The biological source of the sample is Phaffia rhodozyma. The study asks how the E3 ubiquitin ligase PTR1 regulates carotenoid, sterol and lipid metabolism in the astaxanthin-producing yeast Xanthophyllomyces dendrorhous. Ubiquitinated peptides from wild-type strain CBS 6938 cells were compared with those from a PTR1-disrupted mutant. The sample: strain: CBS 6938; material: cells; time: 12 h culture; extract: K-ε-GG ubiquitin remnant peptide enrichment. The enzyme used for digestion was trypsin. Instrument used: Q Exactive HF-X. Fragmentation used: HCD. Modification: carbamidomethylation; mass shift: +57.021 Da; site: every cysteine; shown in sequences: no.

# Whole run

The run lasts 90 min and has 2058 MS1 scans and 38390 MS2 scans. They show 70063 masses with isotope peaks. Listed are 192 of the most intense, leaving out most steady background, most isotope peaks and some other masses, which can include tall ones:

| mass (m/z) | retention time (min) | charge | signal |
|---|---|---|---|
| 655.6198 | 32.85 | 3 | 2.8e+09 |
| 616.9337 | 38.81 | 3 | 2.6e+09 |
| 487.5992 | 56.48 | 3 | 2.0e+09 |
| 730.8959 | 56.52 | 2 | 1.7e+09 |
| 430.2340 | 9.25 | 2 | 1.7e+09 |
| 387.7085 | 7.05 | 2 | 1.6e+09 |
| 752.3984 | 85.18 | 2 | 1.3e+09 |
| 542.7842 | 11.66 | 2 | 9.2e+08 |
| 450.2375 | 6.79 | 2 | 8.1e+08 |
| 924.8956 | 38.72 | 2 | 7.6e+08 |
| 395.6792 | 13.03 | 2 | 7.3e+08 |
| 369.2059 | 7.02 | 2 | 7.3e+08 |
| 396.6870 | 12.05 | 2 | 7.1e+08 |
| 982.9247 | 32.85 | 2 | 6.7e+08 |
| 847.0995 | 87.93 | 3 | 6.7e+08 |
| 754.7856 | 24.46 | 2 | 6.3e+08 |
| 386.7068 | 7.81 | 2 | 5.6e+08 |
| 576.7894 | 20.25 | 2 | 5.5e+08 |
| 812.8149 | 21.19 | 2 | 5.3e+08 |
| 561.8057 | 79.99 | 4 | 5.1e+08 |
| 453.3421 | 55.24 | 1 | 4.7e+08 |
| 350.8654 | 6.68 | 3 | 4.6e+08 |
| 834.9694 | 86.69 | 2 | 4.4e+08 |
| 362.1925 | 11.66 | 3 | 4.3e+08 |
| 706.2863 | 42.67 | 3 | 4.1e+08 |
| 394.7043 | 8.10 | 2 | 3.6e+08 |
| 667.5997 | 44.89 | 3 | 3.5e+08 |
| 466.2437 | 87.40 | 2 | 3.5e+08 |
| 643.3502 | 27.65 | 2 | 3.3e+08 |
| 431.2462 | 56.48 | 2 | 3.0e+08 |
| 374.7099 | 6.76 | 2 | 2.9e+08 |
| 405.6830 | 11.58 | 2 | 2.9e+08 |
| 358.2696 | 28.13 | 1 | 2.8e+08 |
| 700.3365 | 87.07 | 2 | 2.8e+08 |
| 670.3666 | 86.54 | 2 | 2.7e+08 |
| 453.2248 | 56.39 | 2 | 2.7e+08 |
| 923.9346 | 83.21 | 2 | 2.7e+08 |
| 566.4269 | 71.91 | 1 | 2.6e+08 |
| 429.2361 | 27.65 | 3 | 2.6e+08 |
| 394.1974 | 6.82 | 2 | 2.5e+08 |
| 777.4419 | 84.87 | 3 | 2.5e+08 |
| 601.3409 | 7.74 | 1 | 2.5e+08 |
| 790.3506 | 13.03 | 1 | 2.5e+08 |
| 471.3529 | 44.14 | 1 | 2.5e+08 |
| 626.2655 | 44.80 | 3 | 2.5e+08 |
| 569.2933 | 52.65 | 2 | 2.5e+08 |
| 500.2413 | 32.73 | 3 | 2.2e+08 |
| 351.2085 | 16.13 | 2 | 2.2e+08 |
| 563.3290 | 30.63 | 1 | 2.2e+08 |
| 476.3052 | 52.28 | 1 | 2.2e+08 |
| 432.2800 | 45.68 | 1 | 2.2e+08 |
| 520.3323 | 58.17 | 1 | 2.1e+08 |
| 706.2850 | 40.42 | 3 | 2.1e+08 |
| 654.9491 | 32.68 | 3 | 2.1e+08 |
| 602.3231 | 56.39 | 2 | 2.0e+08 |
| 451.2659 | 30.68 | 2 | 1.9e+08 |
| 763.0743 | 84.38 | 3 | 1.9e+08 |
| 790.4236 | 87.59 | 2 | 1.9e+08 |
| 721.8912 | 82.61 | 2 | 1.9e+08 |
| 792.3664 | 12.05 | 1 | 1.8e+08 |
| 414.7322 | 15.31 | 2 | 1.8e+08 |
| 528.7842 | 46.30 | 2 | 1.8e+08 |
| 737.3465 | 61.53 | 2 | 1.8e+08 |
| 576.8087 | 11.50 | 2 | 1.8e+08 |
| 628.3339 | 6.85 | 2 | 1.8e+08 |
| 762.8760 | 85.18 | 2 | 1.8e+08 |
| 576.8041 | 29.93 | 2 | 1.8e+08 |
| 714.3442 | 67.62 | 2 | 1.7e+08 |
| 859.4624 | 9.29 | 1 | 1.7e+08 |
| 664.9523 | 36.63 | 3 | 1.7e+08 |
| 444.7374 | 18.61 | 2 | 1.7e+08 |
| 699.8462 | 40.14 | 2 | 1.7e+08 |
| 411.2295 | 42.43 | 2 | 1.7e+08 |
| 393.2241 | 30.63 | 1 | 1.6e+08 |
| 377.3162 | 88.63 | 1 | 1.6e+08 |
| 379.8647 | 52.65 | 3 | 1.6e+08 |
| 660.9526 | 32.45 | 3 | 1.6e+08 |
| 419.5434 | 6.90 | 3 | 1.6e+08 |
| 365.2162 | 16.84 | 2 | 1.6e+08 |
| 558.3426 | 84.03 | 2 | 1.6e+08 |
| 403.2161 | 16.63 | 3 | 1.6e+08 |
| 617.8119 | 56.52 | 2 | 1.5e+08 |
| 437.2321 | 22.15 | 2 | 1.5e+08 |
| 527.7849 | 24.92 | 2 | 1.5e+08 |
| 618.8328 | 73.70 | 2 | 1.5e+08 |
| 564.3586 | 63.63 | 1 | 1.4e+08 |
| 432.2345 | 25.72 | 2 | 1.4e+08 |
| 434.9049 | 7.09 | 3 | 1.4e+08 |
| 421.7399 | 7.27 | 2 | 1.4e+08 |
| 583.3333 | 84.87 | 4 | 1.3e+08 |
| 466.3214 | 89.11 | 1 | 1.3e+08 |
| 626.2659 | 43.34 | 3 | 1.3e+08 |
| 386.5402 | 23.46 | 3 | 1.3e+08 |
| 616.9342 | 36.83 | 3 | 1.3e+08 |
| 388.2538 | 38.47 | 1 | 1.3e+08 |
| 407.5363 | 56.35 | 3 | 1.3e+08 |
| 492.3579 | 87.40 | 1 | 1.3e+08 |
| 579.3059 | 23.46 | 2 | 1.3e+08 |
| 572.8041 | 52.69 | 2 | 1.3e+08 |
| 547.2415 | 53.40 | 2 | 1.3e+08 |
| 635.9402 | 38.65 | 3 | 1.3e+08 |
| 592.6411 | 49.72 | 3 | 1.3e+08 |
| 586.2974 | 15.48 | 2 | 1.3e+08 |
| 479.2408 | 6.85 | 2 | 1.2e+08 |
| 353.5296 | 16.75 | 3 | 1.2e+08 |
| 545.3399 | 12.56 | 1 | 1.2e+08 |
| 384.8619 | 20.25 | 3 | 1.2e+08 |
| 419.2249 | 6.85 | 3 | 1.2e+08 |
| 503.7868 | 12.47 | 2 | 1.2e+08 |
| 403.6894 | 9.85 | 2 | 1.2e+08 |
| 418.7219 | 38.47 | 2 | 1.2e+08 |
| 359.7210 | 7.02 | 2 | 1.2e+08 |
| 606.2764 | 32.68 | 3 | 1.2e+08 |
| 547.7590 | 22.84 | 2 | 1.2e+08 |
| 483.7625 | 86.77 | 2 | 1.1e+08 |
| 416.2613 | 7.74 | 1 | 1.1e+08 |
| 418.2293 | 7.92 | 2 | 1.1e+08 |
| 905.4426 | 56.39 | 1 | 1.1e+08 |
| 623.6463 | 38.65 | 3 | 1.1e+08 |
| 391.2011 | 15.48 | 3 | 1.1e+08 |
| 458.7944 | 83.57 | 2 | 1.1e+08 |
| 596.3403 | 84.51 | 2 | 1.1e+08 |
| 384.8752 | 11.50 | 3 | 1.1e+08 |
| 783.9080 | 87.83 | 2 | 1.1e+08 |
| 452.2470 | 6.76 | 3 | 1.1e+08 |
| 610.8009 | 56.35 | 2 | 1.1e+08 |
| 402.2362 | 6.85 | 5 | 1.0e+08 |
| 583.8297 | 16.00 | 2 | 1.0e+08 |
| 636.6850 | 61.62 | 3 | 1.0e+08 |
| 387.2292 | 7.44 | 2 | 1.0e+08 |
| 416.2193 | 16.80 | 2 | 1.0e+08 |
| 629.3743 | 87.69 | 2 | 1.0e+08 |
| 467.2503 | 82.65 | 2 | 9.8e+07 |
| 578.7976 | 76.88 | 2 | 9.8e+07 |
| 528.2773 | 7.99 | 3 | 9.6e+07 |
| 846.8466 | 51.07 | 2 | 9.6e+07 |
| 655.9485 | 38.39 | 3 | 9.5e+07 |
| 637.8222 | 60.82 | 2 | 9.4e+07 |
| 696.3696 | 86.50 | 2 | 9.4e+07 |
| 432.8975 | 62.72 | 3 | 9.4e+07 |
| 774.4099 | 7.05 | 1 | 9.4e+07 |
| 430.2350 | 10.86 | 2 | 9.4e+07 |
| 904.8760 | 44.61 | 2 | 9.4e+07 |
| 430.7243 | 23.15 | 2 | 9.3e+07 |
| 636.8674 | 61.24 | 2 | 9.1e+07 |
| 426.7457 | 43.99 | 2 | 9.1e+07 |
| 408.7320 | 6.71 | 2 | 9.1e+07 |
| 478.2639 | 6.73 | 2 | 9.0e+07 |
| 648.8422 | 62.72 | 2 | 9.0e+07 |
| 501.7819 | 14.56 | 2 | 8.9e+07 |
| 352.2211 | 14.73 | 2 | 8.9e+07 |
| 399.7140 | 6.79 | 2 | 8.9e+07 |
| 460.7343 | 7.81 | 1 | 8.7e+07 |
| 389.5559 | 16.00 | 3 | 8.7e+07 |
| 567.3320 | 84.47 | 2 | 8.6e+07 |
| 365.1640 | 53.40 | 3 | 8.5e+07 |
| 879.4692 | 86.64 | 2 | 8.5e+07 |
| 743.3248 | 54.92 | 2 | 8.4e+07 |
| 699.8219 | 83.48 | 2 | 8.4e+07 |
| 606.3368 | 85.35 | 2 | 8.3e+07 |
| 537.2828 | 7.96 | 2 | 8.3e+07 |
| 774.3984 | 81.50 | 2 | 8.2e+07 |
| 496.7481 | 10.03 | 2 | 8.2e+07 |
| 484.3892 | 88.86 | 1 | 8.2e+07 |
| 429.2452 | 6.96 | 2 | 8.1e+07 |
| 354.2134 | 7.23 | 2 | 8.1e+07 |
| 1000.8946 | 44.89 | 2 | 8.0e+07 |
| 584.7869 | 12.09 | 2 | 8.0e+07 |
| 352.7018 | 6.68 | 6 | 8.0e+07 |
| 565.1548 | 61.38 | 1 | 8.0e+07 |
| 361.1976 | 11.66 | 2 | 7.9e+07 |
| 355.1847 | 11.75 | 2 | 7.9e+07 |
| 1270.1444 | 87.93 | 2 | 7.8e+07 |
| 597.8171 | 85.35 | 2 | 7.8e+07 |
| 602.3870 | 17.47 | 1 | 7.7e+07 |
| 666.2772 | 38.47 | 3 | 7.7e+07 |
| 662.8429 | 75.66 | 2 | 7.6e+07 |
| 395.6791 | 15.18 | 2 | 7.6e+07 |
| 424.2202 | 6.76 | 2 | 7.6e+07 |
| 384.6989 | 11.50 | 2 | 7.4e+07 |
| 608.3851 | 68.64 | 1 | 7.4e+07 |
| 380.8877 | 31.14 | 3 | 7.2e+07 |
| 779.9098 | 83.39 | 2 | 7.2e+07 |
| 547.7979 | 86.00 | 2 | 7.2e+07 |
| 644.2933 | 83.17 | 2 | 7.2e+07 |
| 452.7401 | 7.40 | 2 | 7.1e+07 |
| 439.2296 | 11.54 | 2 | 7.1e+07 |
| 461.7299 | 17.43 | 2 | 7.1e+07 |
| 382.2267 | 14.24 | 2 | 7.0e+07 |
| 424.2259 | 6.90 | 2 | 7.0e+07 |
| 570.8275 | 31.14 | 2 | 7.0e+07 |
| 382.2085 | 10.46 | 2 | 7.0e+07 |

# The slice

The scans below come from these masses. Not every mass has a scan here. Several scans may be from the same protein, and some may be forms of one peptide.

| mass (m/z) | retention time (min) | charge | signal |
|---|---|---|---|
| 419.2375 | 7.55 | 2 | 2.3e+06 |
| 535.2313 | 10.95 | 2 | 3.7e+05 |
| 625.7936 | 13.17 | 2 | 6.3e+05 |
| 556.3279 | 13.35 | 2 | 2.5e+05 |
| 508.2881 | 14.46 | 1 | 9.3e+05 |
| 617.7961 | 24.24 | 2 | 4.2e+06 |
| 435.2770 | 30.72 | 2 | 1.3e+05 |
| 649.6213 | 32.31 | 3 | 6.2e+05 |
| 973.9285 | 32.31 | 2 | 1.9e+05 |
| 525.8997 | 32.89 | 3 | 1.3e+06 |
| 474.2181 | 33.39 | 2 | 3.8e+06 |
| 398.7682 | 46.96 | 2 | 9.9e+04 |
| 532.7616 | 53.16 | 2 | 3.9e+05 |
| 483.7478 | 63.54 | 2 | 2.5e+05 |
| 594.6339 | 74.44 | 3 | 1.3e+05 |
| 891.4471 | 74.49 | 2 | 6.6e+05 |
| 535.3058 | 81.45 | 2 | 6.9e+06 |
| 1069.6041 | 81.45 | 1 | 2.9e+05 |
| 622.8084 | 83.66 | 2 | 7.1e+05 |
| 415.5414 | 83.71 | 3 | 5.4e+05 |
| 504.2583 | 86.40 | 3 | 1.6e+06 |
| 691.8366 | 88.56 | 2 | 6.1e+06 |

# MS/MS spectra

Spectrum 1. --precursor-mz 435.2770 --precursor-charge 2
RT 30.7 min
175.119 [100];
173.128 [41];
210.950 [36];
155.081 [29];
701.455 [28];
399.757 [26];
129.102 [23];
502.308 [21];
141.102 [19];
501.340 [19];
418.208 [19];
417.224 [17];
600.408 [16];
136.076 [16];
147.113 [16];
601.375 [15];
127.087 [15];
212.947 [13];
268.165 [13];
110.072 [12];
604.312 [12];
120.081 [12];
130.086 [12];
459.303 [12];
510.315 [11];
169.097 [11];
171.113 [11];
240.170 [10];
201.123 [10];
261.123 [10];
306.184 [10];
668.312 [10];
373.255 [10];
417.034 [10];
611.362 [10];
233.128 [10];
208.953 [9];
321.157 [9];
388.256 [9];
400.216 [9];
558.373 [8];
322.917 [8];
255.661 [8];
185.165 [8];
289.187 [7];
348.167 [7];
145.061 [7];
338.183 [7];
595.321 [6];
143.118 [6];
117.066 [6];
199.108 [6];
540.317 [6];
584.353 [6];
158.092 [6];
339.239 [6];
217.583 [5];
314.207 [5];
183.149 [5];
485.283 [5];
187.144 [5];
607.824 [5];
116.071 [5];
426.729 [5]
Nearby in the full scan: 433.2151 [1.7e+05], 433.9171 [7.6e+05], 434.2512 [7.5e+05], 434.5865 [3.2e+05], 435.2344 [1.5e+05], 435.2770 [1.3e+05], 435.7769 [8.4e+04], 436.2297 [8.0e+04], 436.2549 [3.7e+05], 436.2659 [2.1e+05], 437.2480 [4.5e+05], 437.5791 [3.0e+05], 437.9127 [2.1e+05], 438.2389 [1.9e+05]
Sequences that fit:
- APTVIVAAK - 0.99
Ions assigned: 129.102: y1-H2O, 130.086: y1-NH3, 141.102: a2, 147.113: y1, 169.097: b2, 201.123: y2-NH3, 289.187: y3, 314.207: int(TVI), 388.256: y4, 399.757: y8²⁺, 501.340: y5, 600.408: y6, 701.455: y7

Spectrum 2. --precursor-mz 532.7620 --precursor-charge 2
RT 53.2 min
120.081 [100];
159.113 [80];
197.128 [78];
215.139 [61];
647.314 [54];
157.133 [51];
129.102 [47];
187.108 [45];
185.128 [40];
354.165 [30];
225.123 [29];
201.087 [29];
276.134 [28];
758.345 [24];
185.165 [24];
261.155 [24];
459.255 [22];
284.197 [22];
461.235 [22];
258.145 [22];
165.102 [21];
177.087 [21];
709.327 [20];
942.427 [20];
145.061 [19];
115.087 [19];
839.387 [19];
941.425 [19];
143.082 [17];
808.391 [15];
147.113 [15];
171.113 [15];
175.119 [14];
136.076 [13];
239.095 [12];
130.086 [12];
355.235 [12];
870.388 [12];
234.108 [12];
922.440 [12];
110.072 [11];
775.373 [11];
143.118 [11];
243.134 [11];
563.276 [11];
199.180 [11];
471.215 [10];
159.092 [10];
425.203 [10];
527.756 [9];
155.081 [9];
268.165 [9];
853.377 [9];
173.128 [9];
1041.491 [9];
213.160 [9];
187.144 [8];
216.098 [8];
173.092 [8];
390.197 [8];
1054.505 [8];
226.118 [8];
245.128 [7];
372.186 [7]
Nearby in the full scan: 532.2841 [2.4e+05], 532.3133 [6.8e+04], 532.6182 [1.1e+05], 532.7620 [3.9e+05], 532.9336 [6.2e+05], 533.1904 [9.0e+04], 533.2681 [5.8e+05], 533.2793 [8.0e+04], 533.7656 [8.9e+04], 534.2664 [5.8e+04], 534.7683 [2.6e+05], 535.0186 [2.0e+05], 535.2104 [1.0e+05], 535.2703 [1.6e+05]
Sequences that fit:
- AAFQWAENK - 0.99
Ions assigned: 115.087: a2, 120.081: immonium F, 129.102: y1-H2O, 130.086: y1-NH3, 143.082: b2, 147.113: y1, 159.092: immonium W, 261.155: y2, 372.186: y3-H2O, 390.197: y3, 461.235: y4, 647.314: y5, 758.345: y6-NH3, 775.373: y6, 922.440: y7

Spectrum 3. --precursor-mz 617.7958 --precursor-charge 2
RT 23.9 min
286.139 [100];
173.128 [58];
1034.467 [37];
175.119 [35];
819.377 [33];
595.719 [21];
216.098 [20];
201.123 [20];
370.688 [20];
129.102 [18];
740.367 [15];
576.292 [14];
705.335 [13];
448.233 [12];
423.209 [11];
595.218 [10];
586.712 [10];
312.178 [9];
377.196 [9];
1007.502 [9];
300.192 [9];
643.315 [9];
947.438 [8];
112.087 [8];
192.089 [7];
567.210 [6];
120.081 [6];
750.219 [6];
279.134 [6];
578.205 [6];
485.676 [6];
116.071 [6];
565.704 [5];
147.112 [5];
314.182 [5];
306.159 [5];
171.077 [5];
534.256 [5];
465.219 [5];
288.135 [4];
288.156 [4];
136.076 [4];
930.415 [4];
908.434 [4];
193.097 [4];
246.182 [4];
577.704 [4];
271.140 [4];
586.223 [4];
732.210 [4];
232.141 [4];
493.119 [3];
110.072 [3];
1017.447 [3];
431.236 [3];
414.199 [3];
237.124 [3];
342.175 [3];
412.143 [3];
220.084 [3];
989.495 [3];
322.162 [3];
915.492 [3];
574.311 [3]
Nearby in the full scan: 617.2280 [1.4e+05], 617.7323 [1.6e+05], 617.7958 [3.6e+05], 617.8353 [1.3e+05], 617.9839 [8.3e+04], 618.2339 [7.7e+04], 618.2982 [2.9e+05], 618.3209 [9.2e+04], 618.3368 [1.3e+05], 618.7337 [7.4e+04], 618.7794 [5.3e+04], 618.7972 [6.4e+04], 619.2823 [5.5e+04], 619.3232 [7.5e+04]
Sequences that fit:
- SISQNEQAAMR - 0.99
Ions assigned: 112.087: immonium R-NH3, 173.128: a2, 175.119: y1, 201.123: b2, 271.140: int(QAA), 288.156: b3, 306.159: y2, 377.196: y3, 448.233: y4, 465.219: y8-H2O²⁺, 576.292: y5, 705.335: y6, 819.377: y7, 930.415: y8-NH3, 947.438: y8, 1017.447: y9-NH3, 1034.467: y9

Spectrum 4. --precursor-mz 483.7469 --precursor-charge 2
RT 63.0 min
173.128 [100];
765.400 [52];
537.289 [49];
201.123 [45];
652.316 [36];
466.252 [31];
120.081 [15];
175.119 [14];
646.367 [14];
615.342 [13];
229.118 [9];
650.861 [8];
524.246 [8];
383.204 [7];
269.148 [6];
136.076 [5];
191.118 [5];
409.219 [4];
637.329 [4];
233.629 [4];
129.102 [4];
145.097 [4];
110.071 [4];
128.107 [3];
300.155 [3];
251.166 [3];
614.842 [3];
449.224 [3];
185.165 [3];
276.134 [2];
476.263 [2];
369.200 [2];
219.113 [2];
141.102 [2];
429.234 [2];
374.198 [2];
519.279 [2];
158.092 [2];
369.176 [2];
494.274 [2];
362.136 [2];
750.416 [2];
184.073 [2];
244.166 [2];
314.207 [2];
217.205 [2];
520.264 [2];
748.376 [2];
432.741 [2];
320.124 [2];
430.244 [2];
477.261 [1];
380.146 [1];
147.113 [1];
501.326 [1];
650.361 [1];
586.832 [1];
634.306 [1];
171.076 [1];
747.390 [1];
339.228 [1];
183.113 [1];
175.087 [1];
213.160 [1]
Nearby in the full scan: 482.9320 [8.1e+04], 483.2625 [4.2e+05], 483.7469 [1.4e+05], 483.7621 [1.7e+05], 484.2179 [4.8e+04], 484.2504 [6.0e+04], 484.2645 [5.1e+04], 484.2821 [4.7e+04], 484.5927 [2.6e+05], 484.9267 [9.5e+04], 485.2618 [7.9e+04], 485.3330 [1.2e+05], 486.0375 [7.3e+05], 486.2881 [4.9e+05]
Sequences that fit:
- ESLLDAYR - 0.70
Ions assigned: 136.076: immonium Y, 158.092: y1-NH3, 175.119: y1, 409.219: y3, 524.246: y4, 637.329: y5, 750.416: y6

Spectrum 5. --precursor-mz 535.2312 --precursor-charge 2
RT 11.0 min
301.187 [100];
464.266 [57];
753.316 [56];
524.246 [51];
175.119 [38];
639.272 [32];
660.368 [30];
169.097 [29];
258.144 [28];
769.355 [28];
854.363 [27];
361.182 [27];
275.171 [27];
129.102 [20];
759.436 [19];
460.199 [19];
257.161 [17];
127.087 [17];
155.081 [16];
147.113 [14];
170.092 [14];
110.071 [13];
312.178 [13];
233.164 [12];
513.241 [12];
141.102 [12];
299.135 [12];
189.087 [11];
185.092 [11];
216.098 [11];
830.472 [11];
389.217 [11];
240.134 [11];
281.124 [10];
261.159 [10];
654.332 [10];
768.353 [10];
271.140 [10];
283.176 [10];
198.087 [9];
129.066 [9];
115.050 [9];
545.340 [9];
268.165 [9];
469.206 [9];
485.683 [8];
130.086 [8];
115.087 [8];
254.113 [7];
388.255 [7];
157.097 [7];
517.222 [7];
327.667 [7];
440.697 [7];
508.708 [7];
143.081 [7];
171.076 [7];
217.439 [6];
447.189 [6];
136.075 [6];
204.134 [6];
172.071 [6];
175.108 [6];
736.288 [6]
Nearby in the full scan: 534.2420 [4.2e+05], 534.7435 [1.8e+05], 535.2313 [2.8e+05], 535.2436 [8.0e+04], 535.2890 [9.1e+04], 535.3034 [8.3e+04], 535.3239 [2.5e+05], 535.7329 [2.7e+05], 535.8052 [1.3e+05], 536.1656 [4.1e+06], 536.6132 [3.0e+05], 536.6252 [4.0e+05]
Sequences that fit:
- GGTTNDYGER - 0.99
Ions assigned: 115.050: b2, 136.075: immonium Y, 175.119: y1, 198.087: b3-H2O, 216.098: b3, 299.135: b4-H2O, 361.182: y3, 469.206: y8-H2O²⁺, 524.246: y4, 639.272: y5, 736.288: y6-NH3, 753.316: y6, 854.363: y7

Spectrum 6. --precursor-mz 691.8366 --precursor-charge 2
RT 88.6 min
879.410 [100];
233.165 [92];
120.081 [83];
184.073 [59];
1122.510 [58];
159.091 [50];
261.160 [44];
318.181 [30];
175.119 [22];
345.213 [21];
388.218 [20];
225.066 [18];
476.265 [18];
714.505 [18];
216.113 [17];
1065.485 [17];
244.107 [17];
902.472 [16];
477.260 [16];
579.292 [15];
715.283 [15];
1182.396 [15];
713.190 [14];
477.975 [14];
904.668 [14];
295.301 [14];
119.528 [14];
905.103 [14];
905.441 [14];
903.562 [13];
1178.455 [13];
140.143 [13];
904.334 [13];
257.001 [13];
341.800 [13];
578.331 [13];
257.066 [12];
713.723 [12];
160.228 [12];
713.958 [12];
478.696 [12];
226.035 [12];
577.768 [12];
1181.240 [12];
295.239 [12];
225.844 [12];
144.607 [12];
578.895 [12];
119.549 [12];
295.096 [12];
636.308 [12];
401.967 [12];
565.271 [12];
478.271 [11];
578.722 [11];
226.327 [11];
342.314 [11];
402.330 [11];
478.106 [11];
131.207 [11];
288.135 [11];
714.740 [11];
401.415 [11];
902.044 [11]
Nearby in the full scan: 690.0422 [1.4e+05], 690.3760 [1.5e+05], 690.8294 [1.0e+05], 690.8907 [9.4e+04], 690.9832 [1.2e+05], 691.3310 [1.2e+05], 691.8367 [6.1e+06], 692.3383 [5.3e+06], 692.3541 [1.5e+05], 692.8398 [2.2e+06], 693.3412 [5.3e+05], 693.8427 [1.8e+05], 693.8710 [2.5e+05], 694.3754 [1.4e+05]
Sequences that fit:
- FLGWWGAFGGER - 0.99
Ions assigned: 120.081: immonium F, 159.091: immonium W, 175.119: y1, 216.113: int(GW-CO), 233.165: a2, 244.107: int(GW), 261.160: b2, 318.181: b3, 565.271: y5, 636.308: y6, 879.410: y8, 1065.485: y9, 1122.510: y10

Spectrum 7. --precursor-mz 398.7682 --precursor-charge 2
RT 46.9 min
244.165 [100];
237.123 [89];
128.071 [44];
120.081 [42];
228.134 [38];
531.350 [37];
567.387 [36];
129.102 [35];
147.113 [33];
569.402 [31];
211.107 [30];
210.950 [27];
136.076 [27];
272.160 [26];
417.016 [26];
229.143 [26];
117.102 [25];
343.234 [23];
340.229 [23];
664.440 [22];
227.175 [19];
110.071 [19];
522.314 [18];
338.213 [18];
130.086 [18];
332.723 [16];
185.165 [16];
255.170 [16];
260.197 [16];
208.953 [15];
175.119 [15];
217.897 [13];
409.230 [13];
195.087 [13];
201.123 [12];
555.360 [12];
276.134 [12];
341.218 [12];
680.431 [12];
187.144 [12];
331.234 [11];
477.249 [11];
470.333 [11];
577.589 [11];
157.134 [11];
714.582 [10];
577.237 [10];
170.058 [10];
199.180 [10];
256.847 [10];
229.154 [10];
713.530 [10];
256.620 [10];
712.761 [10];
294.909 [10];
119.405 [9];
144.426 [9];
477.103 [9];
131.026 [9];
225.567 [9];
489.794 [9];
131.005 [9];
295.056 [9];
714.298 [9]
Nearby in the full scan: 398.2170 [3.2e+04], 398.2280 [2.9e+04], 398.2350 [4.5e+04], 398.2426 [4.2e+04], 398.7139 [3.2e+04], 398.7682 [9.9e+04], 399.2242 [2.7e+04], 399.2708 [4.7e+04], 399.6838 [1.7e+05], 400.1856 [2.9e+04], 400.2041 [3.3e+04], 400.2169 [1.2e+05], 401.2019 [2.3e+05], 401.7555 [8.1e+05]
Sequences that fit:
- VQIIVPK - 0.98
Ions assigned: 129.102: y1-H2O, 130.086: y1-NH3, 147.113: y1, 211.107: b2-NH3, 228.134: b2, 244.165: y2, 341.218: b3, 343.234: y3, 569.402: y5, 680.431: y6-NH3

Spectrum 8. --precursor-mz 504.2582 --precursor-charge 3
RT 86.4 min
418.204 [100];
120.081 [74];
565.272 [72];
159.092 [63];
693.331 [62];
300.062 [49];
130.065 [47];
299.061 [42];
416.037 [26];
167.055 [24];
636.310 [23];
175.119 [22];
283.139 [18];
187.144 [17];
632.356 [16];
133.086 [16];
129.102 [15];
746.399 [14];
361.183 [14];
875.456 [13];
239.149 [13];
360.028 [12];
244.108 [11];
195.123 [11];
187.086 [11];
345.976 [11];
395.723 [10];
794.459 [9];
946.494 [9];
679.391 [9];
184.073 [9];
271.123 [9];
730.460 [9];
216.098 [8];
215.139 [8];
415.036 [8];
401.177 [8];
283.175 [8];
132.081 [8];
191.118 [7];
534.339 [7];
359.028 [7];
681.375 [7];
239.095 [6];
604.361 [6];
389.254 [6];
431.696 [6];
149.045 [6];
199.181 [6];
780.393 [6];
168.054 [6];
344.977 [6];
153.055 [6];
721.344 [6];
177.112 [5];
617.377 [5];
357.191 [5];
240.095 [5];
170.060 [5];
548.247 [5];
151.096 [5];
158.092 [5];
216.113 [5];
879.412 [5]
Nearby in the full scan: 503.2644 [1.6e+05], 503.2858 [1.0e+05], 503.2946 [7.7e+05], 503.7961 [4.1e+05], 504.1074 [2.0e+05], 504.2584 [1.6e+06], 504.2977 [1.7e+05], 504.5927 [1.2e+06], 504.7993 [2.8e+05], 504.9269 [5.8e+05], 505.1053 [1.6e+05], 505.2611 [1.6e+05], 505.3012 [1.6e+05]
Relative to scan 6, the neutral mass is about 128.09 Da heavier. Shared peaks include scan 6's y1, y5, y6 and y8. Shifted by that mass: that scan's b2 to 389.254 (b3 here).
Sequences that fit:
- KFLGWWGAFGGER - 0.99
Ions assigned: 120.081: immonium F, 158.092: y1-NH3, 159.092: immonium W, 175.119: y1, 216.113: int(GW-CO), 244.108: int(GW), 283.139: y5²⁺, 357.191: int(LGW), 361.183: y3, 389.254: b3, 401.177: y4-NH3, 418.204: y4, 431.696: y8-NH3²⁺, 548.247: y5-NH3, 565.272: y5, 604.361: a5, 632.356: b5, 636.310: y6, 693.331: y7, 875.456: b7, 879.412: y8, 946.494: b8

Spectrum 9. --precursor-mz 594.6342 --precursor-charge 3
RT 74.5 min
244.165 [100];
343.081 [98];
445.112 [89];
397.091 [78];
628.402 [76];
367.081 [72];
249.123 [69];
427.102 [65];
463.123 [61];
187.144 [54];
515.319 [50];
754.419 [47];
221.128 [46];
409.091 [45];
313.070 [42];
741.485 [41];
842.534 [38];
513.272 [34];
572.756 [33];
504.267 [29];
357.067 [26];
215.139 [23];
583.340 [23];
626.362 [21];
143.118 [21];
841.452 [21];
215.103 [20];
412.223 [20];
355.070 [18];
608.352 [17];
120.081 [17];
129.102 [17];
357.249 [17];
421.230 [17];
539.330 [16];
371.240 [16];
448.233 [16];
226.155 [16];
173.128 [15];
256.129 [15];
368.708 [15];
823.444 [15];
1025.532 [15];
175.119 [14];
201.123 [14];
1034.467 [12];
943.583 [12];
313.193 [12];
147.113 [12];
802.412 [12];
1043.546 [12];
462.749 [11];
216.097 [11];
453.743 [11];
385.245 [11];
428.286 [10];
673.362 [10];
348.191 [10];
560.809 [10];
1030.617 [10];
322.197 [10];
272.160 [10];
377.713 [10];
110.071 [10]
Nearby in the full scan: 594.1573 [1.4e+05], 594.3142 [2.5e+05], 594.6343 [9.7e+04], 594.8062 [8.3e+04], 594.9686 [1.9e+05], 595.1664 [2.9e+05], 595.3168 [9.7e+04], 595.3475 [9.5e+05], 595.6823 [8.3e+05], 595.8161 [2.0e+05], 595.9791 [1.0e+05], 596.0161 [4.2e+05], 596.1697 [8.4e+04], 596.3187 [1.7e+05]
Compared with scan 3, this peptide measures about 547.30 Da heavier. The peaks in common include that scan's y1, y4 and y9.
Sequences that fit:
- GIITYSISQNEQAAMR - 0.90
Ions assigned: 143.118: a2, 175.119: y1, 357.249: a4, 385.245: b4, 448.233: y4, 1034.467: y9

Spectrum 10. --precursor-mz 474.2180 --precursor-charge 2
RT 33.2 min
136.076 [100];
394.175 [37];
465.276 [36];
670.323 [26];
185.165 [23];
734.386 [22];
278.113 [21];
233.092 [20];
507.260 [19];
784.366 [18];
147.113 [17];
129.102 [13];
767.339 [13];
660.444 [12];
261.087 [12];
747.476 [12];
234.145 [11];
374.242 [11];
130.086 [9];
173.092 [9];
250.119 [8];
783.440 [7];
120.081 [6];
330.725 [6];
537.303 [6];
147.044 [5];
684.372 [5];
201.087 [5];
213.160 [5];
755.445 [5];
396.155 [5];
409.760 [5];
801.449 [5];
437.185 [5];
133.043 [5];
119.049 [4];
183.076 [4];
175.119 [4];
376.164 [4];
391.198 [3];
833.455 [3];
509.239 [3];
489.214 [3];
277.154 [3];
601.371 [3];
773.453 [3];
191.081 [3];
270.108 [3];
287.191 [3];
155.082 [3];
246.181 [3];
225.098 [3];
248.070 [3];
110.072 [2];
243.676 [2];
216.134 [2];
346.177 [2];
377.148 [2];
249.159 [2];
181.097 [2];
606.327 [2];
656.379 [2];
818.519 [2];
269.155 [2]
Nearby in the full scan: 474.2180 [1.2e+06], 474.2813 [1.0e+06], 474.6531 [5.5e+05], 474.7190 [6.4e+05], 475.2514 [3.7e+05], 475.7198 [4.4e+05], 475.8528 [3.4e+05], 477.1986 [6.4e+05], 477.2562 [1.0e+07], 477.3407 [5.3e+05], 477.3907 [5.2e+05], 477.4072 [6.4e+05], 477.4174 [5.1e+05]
Sequences that fit:
- YNYLCSK - 0.99
Ions assigned: 129.102: y1-H2O, 130.086: y1-NH3, 133.043: immonium C(cam), 136.076: immonium Y, 147.113: y1, 216.134: y2-H2O, 234.145: y2, 248.070: int(CS), 249.159: int(YL-CO), 250.119: a2, 261.087: b2-NH3, 277.154: int(YL), 278.113: b2, 376.164: y3-H2O, 377.148: y3-NH3, 391.198: int(NYL), 394.175: y3, 437.185: int(YLC), 507.260: y4, 670.323: y5, 767.339: y6-NH3, 784.366: y6

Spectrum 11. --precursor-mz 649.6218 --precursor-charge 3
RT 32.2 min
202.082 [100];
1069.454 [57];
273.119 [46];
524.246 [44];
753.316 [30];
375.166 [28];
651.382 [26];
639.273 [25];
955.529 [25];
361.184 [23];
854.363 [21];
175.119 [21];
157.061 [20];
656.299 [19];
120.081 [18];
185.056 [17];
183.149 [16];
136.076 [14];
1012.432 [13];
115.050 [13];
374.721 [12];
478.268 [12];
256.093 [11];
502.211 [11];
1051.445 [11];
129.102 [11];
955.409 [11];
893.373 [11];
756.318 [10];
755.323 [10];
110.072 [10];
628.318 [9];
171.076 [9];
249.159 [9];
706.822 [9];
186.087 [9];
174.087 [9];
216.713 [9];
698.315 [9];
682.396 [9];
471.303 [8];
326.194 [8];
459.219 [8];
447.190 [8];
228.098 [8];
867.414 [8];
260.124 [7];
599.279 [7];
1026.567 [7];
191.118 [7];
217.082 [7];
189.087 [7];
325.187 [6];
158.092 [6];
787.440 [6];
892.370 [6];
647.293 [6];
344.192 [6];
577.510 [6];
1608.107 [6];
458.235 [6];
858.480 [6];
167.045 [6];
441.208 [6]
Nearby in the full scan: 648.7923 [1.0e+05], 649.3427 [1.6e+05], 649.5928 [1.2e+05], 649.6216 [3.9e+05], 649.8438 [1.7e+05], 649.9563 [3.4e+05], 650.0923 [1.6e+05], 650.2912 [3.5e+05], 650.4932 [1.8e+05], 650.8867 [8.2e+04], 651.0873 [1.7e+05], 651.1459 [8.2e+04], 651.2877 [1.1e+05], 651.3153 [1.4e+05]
Against scan 5, the neutral mass is about 877.40 Da heavier. Recurring here: scan 5's y1, y3, y4, y5, y6 and y7.
Sequences that fit:
- SNAFDTK(+114.04)GGTTNDYGER - 0.99
Ions assigned: 115.050: int(GG), 120.081: immonium F, 136.076: immonium Y, 158.092: y1-NH3, 174.087: a2, 175.119: y1, 185.056: b2-NH3, 186.087: int(NA), 189.087: int(DT-CO), 202.082: b2, 217.082: int(DT), 256.093: b3-NH3, 260.124: int(GTT), 273.119: b3, 344.192: int(TK(+114.04)), 361.184: y3, 441.208: int(DTK(+114.04)-H2O), 458.235: int(TK(+114.04)GG), 459.219: int(DTK(+114.04)), 524.246: y4, 639.273: y5, 647.293: y11-H2O²⁺, 656.299: y11²⁺, 698.315: y12-NH3²⁺, 706.822: y12²⁺, 753.316: y6, 854.363: y7, 955.409: y8, 1012.432: y9, 1051.445: y10-H2O, 1069.454: y10

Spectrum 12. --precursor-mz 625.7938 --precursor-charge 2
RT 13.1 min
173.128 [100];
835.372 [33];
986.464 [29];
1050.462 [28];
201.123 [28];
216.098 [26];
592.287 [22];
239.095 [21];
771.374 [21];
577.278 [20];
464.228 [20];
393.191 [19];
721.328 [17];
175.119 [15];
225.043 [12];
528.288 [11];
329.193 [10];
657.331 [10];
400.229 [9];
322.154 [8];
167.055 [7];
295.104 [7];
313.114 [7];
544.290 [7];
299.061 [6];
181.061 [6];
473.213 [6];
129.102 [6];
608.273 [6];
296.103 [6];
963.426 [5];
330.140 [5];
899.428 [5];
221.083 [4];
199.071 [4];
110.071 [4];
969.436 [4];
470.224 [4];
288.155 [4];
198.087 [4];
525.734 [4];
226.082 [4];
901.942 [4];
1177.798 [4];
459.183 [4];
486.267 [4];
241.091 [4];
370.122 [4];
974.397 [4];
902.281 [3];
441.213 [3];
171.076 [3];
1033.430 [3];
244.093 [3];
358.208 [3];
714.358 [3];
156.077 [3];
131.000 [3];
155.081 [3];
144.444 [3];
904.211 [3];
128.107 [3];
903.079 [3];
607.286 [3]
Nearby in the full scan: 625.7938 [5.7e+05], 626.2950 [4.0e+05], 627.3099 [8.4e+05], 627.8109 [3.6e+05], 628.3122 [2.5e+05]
Relative to scan 3, this peptide measures about 16.00 Da heavier. Recurring here: that scan's b2, b3 and y1. Shifted by that mass: that scan's y2 to 322.154, y3 to 393.191, y4 to 464.228, y5 to 592.287, y6 to 721.328.
Sequences that fit:
- SISQNEQAAM(+15.99)R - 0.99
Ions assigned: 173.128: a2, 175.119: y1, 198.087: int(SQ-H2O), 201.123: b2, 216.098: int(SQ), 226.082: int(NE-H2O), 244.093: int(NE), 288.155: b3, 322.154: y2, 329.193: y3-CH4SO, 330.140: int(SQN), 393.191: y3, 400.229: y4-CH4SO, 459.183: int(SQNE), 464.228: y4, 473.213: y8-H2O²⁺, 525.734: y9²⁺, 528.288: y5-CH4SO, 592.287: y5, 657.331: y6-CH4SO, 721.328: y6, 771.374: y7-CH4SO, 835.372: y7, 899.428: y8-CH4SO, 963.426: y8, 986.464: y9-CH4SO, 1033.430: y9-NH3, 1050.462: y9

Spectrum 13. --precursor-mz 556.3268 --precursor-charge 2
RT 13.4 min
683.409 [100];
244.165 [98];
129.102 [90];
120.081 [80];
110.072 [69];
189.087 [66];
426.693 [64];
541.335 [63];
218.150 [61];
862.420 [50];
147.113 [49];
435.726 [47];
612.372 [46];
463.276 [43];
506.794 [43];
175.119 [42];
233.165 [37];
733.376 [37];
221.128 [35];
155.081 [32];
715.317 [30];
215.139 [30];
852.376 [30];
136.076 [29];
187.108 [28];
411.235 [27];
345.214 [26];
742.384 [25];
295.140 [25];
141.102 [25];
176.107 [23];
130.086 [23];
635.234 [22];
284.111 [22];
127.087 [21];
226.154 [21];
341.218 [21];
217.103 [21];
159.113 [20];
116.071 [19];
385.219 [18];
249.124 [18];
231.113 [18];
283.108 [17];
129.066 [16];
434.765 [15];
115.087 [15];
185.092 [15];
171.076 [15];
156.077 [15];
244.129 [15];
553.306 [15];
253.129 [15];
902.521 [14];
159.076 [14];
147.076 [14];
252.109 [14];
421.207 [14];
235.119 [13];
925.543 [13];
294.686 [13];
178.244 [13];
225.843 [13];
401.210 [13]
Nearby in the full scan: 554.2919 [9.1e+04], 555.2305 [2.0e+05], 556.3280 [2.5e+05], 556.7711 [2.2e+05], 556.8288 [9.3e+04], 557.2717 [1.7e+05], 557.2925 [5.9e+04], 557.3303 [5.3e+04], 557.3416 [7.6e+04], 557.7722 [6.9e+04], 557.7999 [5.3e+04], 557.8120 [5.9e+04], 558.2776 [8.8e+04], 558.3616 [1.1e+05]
Sequences that fit:
- VSK(+114.04)AAPVTPK - 0.99
Ions assigned: 129.102: y1-H2O, 130.086: y1-NH3, 147.113: y1, 159.113: a2, 187.108: b2, 226.154: y2-H2O, 244.165: y2, 345.214: y3, 385.219: int(K(+114.04)AA), 411.235: b3-H2O, 463.276: y8²⁺, 506.794: y9²⁺, 541.335: y5, 553.306: b5-H2O, 612.372: y6, 683.409: y7, 925.543: y8

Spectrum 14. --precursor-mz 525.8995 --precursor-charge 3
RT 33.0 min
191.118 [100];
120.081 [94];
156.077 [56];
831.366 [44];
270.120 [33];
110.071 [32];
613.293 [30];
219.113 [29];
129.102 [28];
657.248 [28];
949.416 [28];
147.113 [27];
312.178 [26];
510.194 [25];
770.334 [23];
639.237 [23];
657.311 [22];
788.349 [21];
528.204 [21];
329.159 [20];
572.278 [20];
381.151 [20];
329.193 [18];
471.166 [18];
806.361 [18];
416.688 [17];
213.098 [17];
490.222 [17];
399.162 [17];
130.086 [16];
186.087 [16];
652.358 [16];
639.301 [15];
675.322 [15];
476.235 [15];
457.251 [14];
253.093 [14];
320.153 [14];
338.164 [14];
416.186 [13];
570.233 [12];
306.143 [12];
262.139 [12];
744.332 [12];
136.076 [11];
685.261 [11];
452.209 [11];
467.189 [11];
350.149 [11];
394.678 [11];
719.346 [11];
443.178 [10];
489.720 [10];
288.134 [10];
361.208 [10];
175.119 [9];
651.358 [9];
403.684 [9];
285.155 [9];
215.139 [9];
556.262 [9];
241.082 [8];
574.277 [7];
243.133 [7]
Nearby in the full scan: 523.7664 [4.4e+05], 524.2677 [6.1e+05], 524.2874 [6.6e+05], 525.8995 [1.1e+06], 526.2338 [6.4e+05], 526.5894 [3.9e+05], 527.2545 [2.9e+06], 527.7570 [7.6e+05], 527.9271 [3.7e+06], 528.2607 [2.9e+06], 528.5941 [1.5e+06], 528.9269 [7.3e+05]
Sequences that fit:
- EGHHLTMLEEEGGH - 0.99
Ions assigned: 110.071: immonium H, 156.077: y1, 213.098: y2, 270.120: y3, 329.159: b6-H2O²⁺, 338.164: b6²⁺, 381.151: y4-H2O, 394.678: b7-H2O²⁺, 399.162: y4, 403.684: b7²⁺, 443.178: b4-H2O, 510.194: y5-H2O, 528.204: y5, 556.262: b5-H2O, 574.277: b5, 639.237: y6-H2O, 657.248: y6, 657.311: b6-H2O, 675.322: b6, 770.334: y7, 788.349: b7-H2O, 806.361: b7
Probably mixed in: AFSMHDVDK, charge 2, m/z 525.24; its peaks: 147.113: y1, 219.113: b2, 262.139: y2, 306.143: b3, 361.208: y3, 476.235: y4, 613.293: y5, 744.332: y6, 831.366: y7

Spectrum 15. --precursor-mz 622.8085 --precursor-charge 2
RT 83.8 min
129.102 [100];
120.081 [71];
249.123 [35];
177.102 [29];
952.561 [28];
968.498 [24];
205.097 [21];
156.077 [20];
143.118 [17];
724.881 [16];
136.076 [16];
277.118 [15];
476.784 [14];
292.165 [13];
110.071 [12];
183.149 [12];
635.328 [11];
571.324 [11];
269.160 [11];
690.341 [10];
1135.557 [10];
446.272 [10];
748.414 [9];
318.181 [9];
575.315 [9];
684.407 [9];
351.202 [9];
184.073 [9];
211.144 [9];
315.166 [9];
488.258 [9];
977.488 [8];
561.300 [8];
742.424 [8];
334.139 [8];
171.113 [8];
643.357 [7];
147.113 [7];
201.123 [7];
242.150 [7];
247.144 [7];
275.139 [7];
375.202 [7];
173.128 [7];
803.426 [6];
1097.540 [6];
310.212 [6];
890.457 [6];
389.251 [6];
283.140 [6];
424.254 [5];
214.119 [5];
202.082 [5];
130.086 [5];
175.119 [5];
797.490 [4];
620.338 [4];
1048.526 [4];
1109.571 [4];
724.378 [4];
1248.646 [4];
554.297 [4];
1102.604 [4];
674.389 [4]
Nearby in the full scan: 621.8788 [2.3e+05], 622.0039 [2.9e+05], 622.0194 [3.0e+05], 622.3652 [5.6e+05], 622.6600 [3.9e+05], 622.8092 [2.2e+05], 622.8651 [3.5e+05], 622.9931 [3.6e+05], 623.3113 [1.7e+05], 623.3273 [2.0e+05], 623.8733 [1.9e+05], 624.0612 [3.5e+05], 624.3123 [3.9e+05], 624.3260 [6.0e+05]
Sequences that fit:
- FEGYIFHGFK - 0.99
Ions assigned: 110.071: immonium H, 120.081: immonium F, 129.102: y1-H2O, 130.086: y1-NH3, 136.076: immonium Y, 147.113: y1, 249.123: a2, 277.118: b2, 334.139: b3, 351.202: y3, 488.258: y4, 635.328: y5, 748.414: y6, 968.498: y8, 1097.540: y9

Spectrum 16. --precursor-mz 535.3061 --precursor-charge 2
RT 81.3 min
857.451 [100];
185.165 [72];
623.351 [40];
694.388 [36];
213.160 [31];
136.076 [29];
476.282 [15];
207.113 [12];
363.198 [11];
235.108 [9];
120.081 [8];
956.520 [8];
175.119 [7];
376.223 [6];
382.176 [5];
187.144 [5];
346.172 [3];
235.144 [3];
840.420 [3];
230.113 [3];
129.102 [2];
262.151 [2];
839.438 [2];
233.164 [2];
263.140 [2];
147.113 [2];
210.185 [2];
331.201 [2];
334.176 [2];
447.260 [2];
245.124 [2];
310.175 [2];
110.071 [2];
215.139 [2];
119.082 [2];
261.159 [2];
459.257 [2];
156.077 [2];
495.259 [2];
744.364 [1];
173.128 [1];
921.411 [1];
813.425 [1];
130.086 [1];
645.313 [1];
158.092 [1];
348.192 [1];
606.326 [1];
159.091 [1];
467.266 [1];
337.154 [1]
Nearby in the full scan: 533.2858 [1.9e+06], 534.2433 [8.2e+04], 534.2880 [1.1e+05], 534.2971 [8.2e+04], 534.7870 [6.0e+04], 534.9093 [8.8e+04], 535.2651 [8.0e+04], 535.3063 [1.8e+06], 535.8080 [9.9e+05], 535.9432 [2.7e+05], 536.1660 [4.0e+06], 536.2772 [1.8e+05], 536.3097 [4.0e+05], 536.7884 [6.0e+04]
Sequences that fit:
- LVYAFLTSR - 0.99
Ions assigned: 120.081: immonium F, 136.076: immonium Y, 158.092: y1-NH3, 175.119: y1, 185.165: a2, 187.144: int(LT-CO), 207.113: int(YA-CO), 213.160: b2, 215.139: int(LT), 233.164: int(FL-CO), 235.108: int(YA), 235.144: int(VY-CO), 245.124: y2-NH3, 261.159: int(FL), 262.151: y2, 263.140: int(VY), 334.176: int(VYA), 346.172: y3-NH3, 363.198: y3, 376.223: b3, 382.176: int(YAF), 447.260: b4, 459.257: y4-NH3, 476.282: y4, 495.259: int(YAFL), 606.326: y5-NH3, 623.351: y5, 694.388: y6, 839.438: y7-H2O, 840.420: y7-NH3, 857.451: y7, 956.520: y8

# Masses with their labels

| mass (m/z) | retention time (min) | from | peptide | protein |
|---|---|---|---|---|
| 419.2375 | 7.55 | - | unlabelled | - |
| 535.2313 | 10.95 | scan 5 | GGTTNDYGER | Nucleolar GTPase/ATPase p130 (A0A0F7SJ29) |
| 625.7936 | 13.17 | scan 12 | SISQNEQAAM(+15.99)R | Cytochrome b-c1 complex subunit 8 (A0A0F7SN78) |
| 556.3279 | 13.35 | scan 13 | VSK(+114.04)AAPVTPK | Nucleolar GTPase/ATPase p130 (A0A0F7SJ29) |
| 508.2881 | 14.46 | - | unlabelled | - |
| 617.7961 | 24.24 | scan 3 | SISQNEQAAMR | Cytochrome b-c1 complex subunit 8 (A0A0F7SN78) |
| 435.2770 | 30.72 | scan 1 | APTVIVAAK | Nucleolar GTPase/ATPase p130 (A0A0F7SJ29) |
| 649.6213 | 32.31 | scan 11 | SNAFDTK(+114.04)GGTTNDYGER | Nucleolar GTPase/ATPase p130 (A0A0F7SJ29) |
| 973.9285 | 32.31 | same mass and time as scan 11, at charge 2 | SNAFDTK(+114.04)GGTTNDYGER | Nucleolar GTPase/ATPase p130 (A0A0F7SJ29) |
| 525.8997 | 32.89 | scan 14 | EGHHLTMLEEEGGH | Cytochrome b-c1 complex subunit 8 (A0A0F7SN78) |
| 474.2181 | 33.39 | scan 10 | YNYLCSK | Cytochrome b-c1 complex subunit 8 (A0A0F7SN78) |
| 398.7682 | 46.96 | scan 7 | VQIIVPK | Nucleolar GTPase/ATPase p130 (A0A0F7SJ29) |
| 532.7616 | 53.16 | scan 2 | AAFQWAENK | Cytochrome b-c1 complex subunit 8 (A0A0F7SN78) |
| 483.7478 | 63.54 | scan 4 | ESLLDAYR (uncertain) | Nucleolar GTPase/ATPase p130 (A0A0F7SJ29), if the peptide is right |
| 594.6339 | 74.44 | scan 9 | GIITYSISQNEQAAMR | Cytochrome b-c1 complex subunit 8 (A0A0F7SN78) |
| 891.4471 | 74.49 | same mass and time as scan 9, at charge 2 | GIITYSISQNEQAAMR | Cytochrome b-c1 complex subunit 8 (A0A0F7SN78) |
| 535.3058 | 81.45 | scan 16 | LVYAFLTSR | Nucleolar GTPase/ATPase p130 (A0A0F7SJ29) |
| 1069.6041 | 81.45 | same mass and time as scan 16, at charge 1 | LVYAFLTSR | Nucleolar GTPase/ATPase p130 (A0A0F7SJ29) |
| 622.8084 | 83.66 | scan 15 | FEGYIFHGFK | Cytochrome b-c1 complex subunit 8 (A0A0F7SN78) |
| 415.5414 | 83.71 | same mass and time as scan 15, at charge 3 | FEGYIFHGFK | Cytochrome b-c1 complex subunit 8 (A0A0F7SN78) |
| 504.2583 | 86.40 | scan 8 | KFLGWWGAFGGER | Cytochrome b-c1 complex subunit 8 (A0A0F7SN78) |
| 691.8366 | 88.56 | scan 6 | FLGWWGAFGGER | Cytochrome b-c1 complex subunit 8 (A0A0F7SN78) |

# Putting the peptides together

- Scans 1, 5, 7, 11, 13 and 16: 6 peptides of Nucleolar GTPase/ATPase p130 (A0A0F7SJ29, Phaffia rhodozyma). These scans cover residues 73-81, 184-190, 237-255 and 397-413 of its 453 residues. Scan 4 may belong here too.
- Scans 2, 3, 6, 8, 9, 10, 12, 14 and 15: 8 peptides of Cytochrome b-c1 complex subunit 8 (A0A0F7SN78, Phaffia rhodozyma). These scans cover residues 16-28, 31-46, 49-58 and 76-105 of its 105 residues.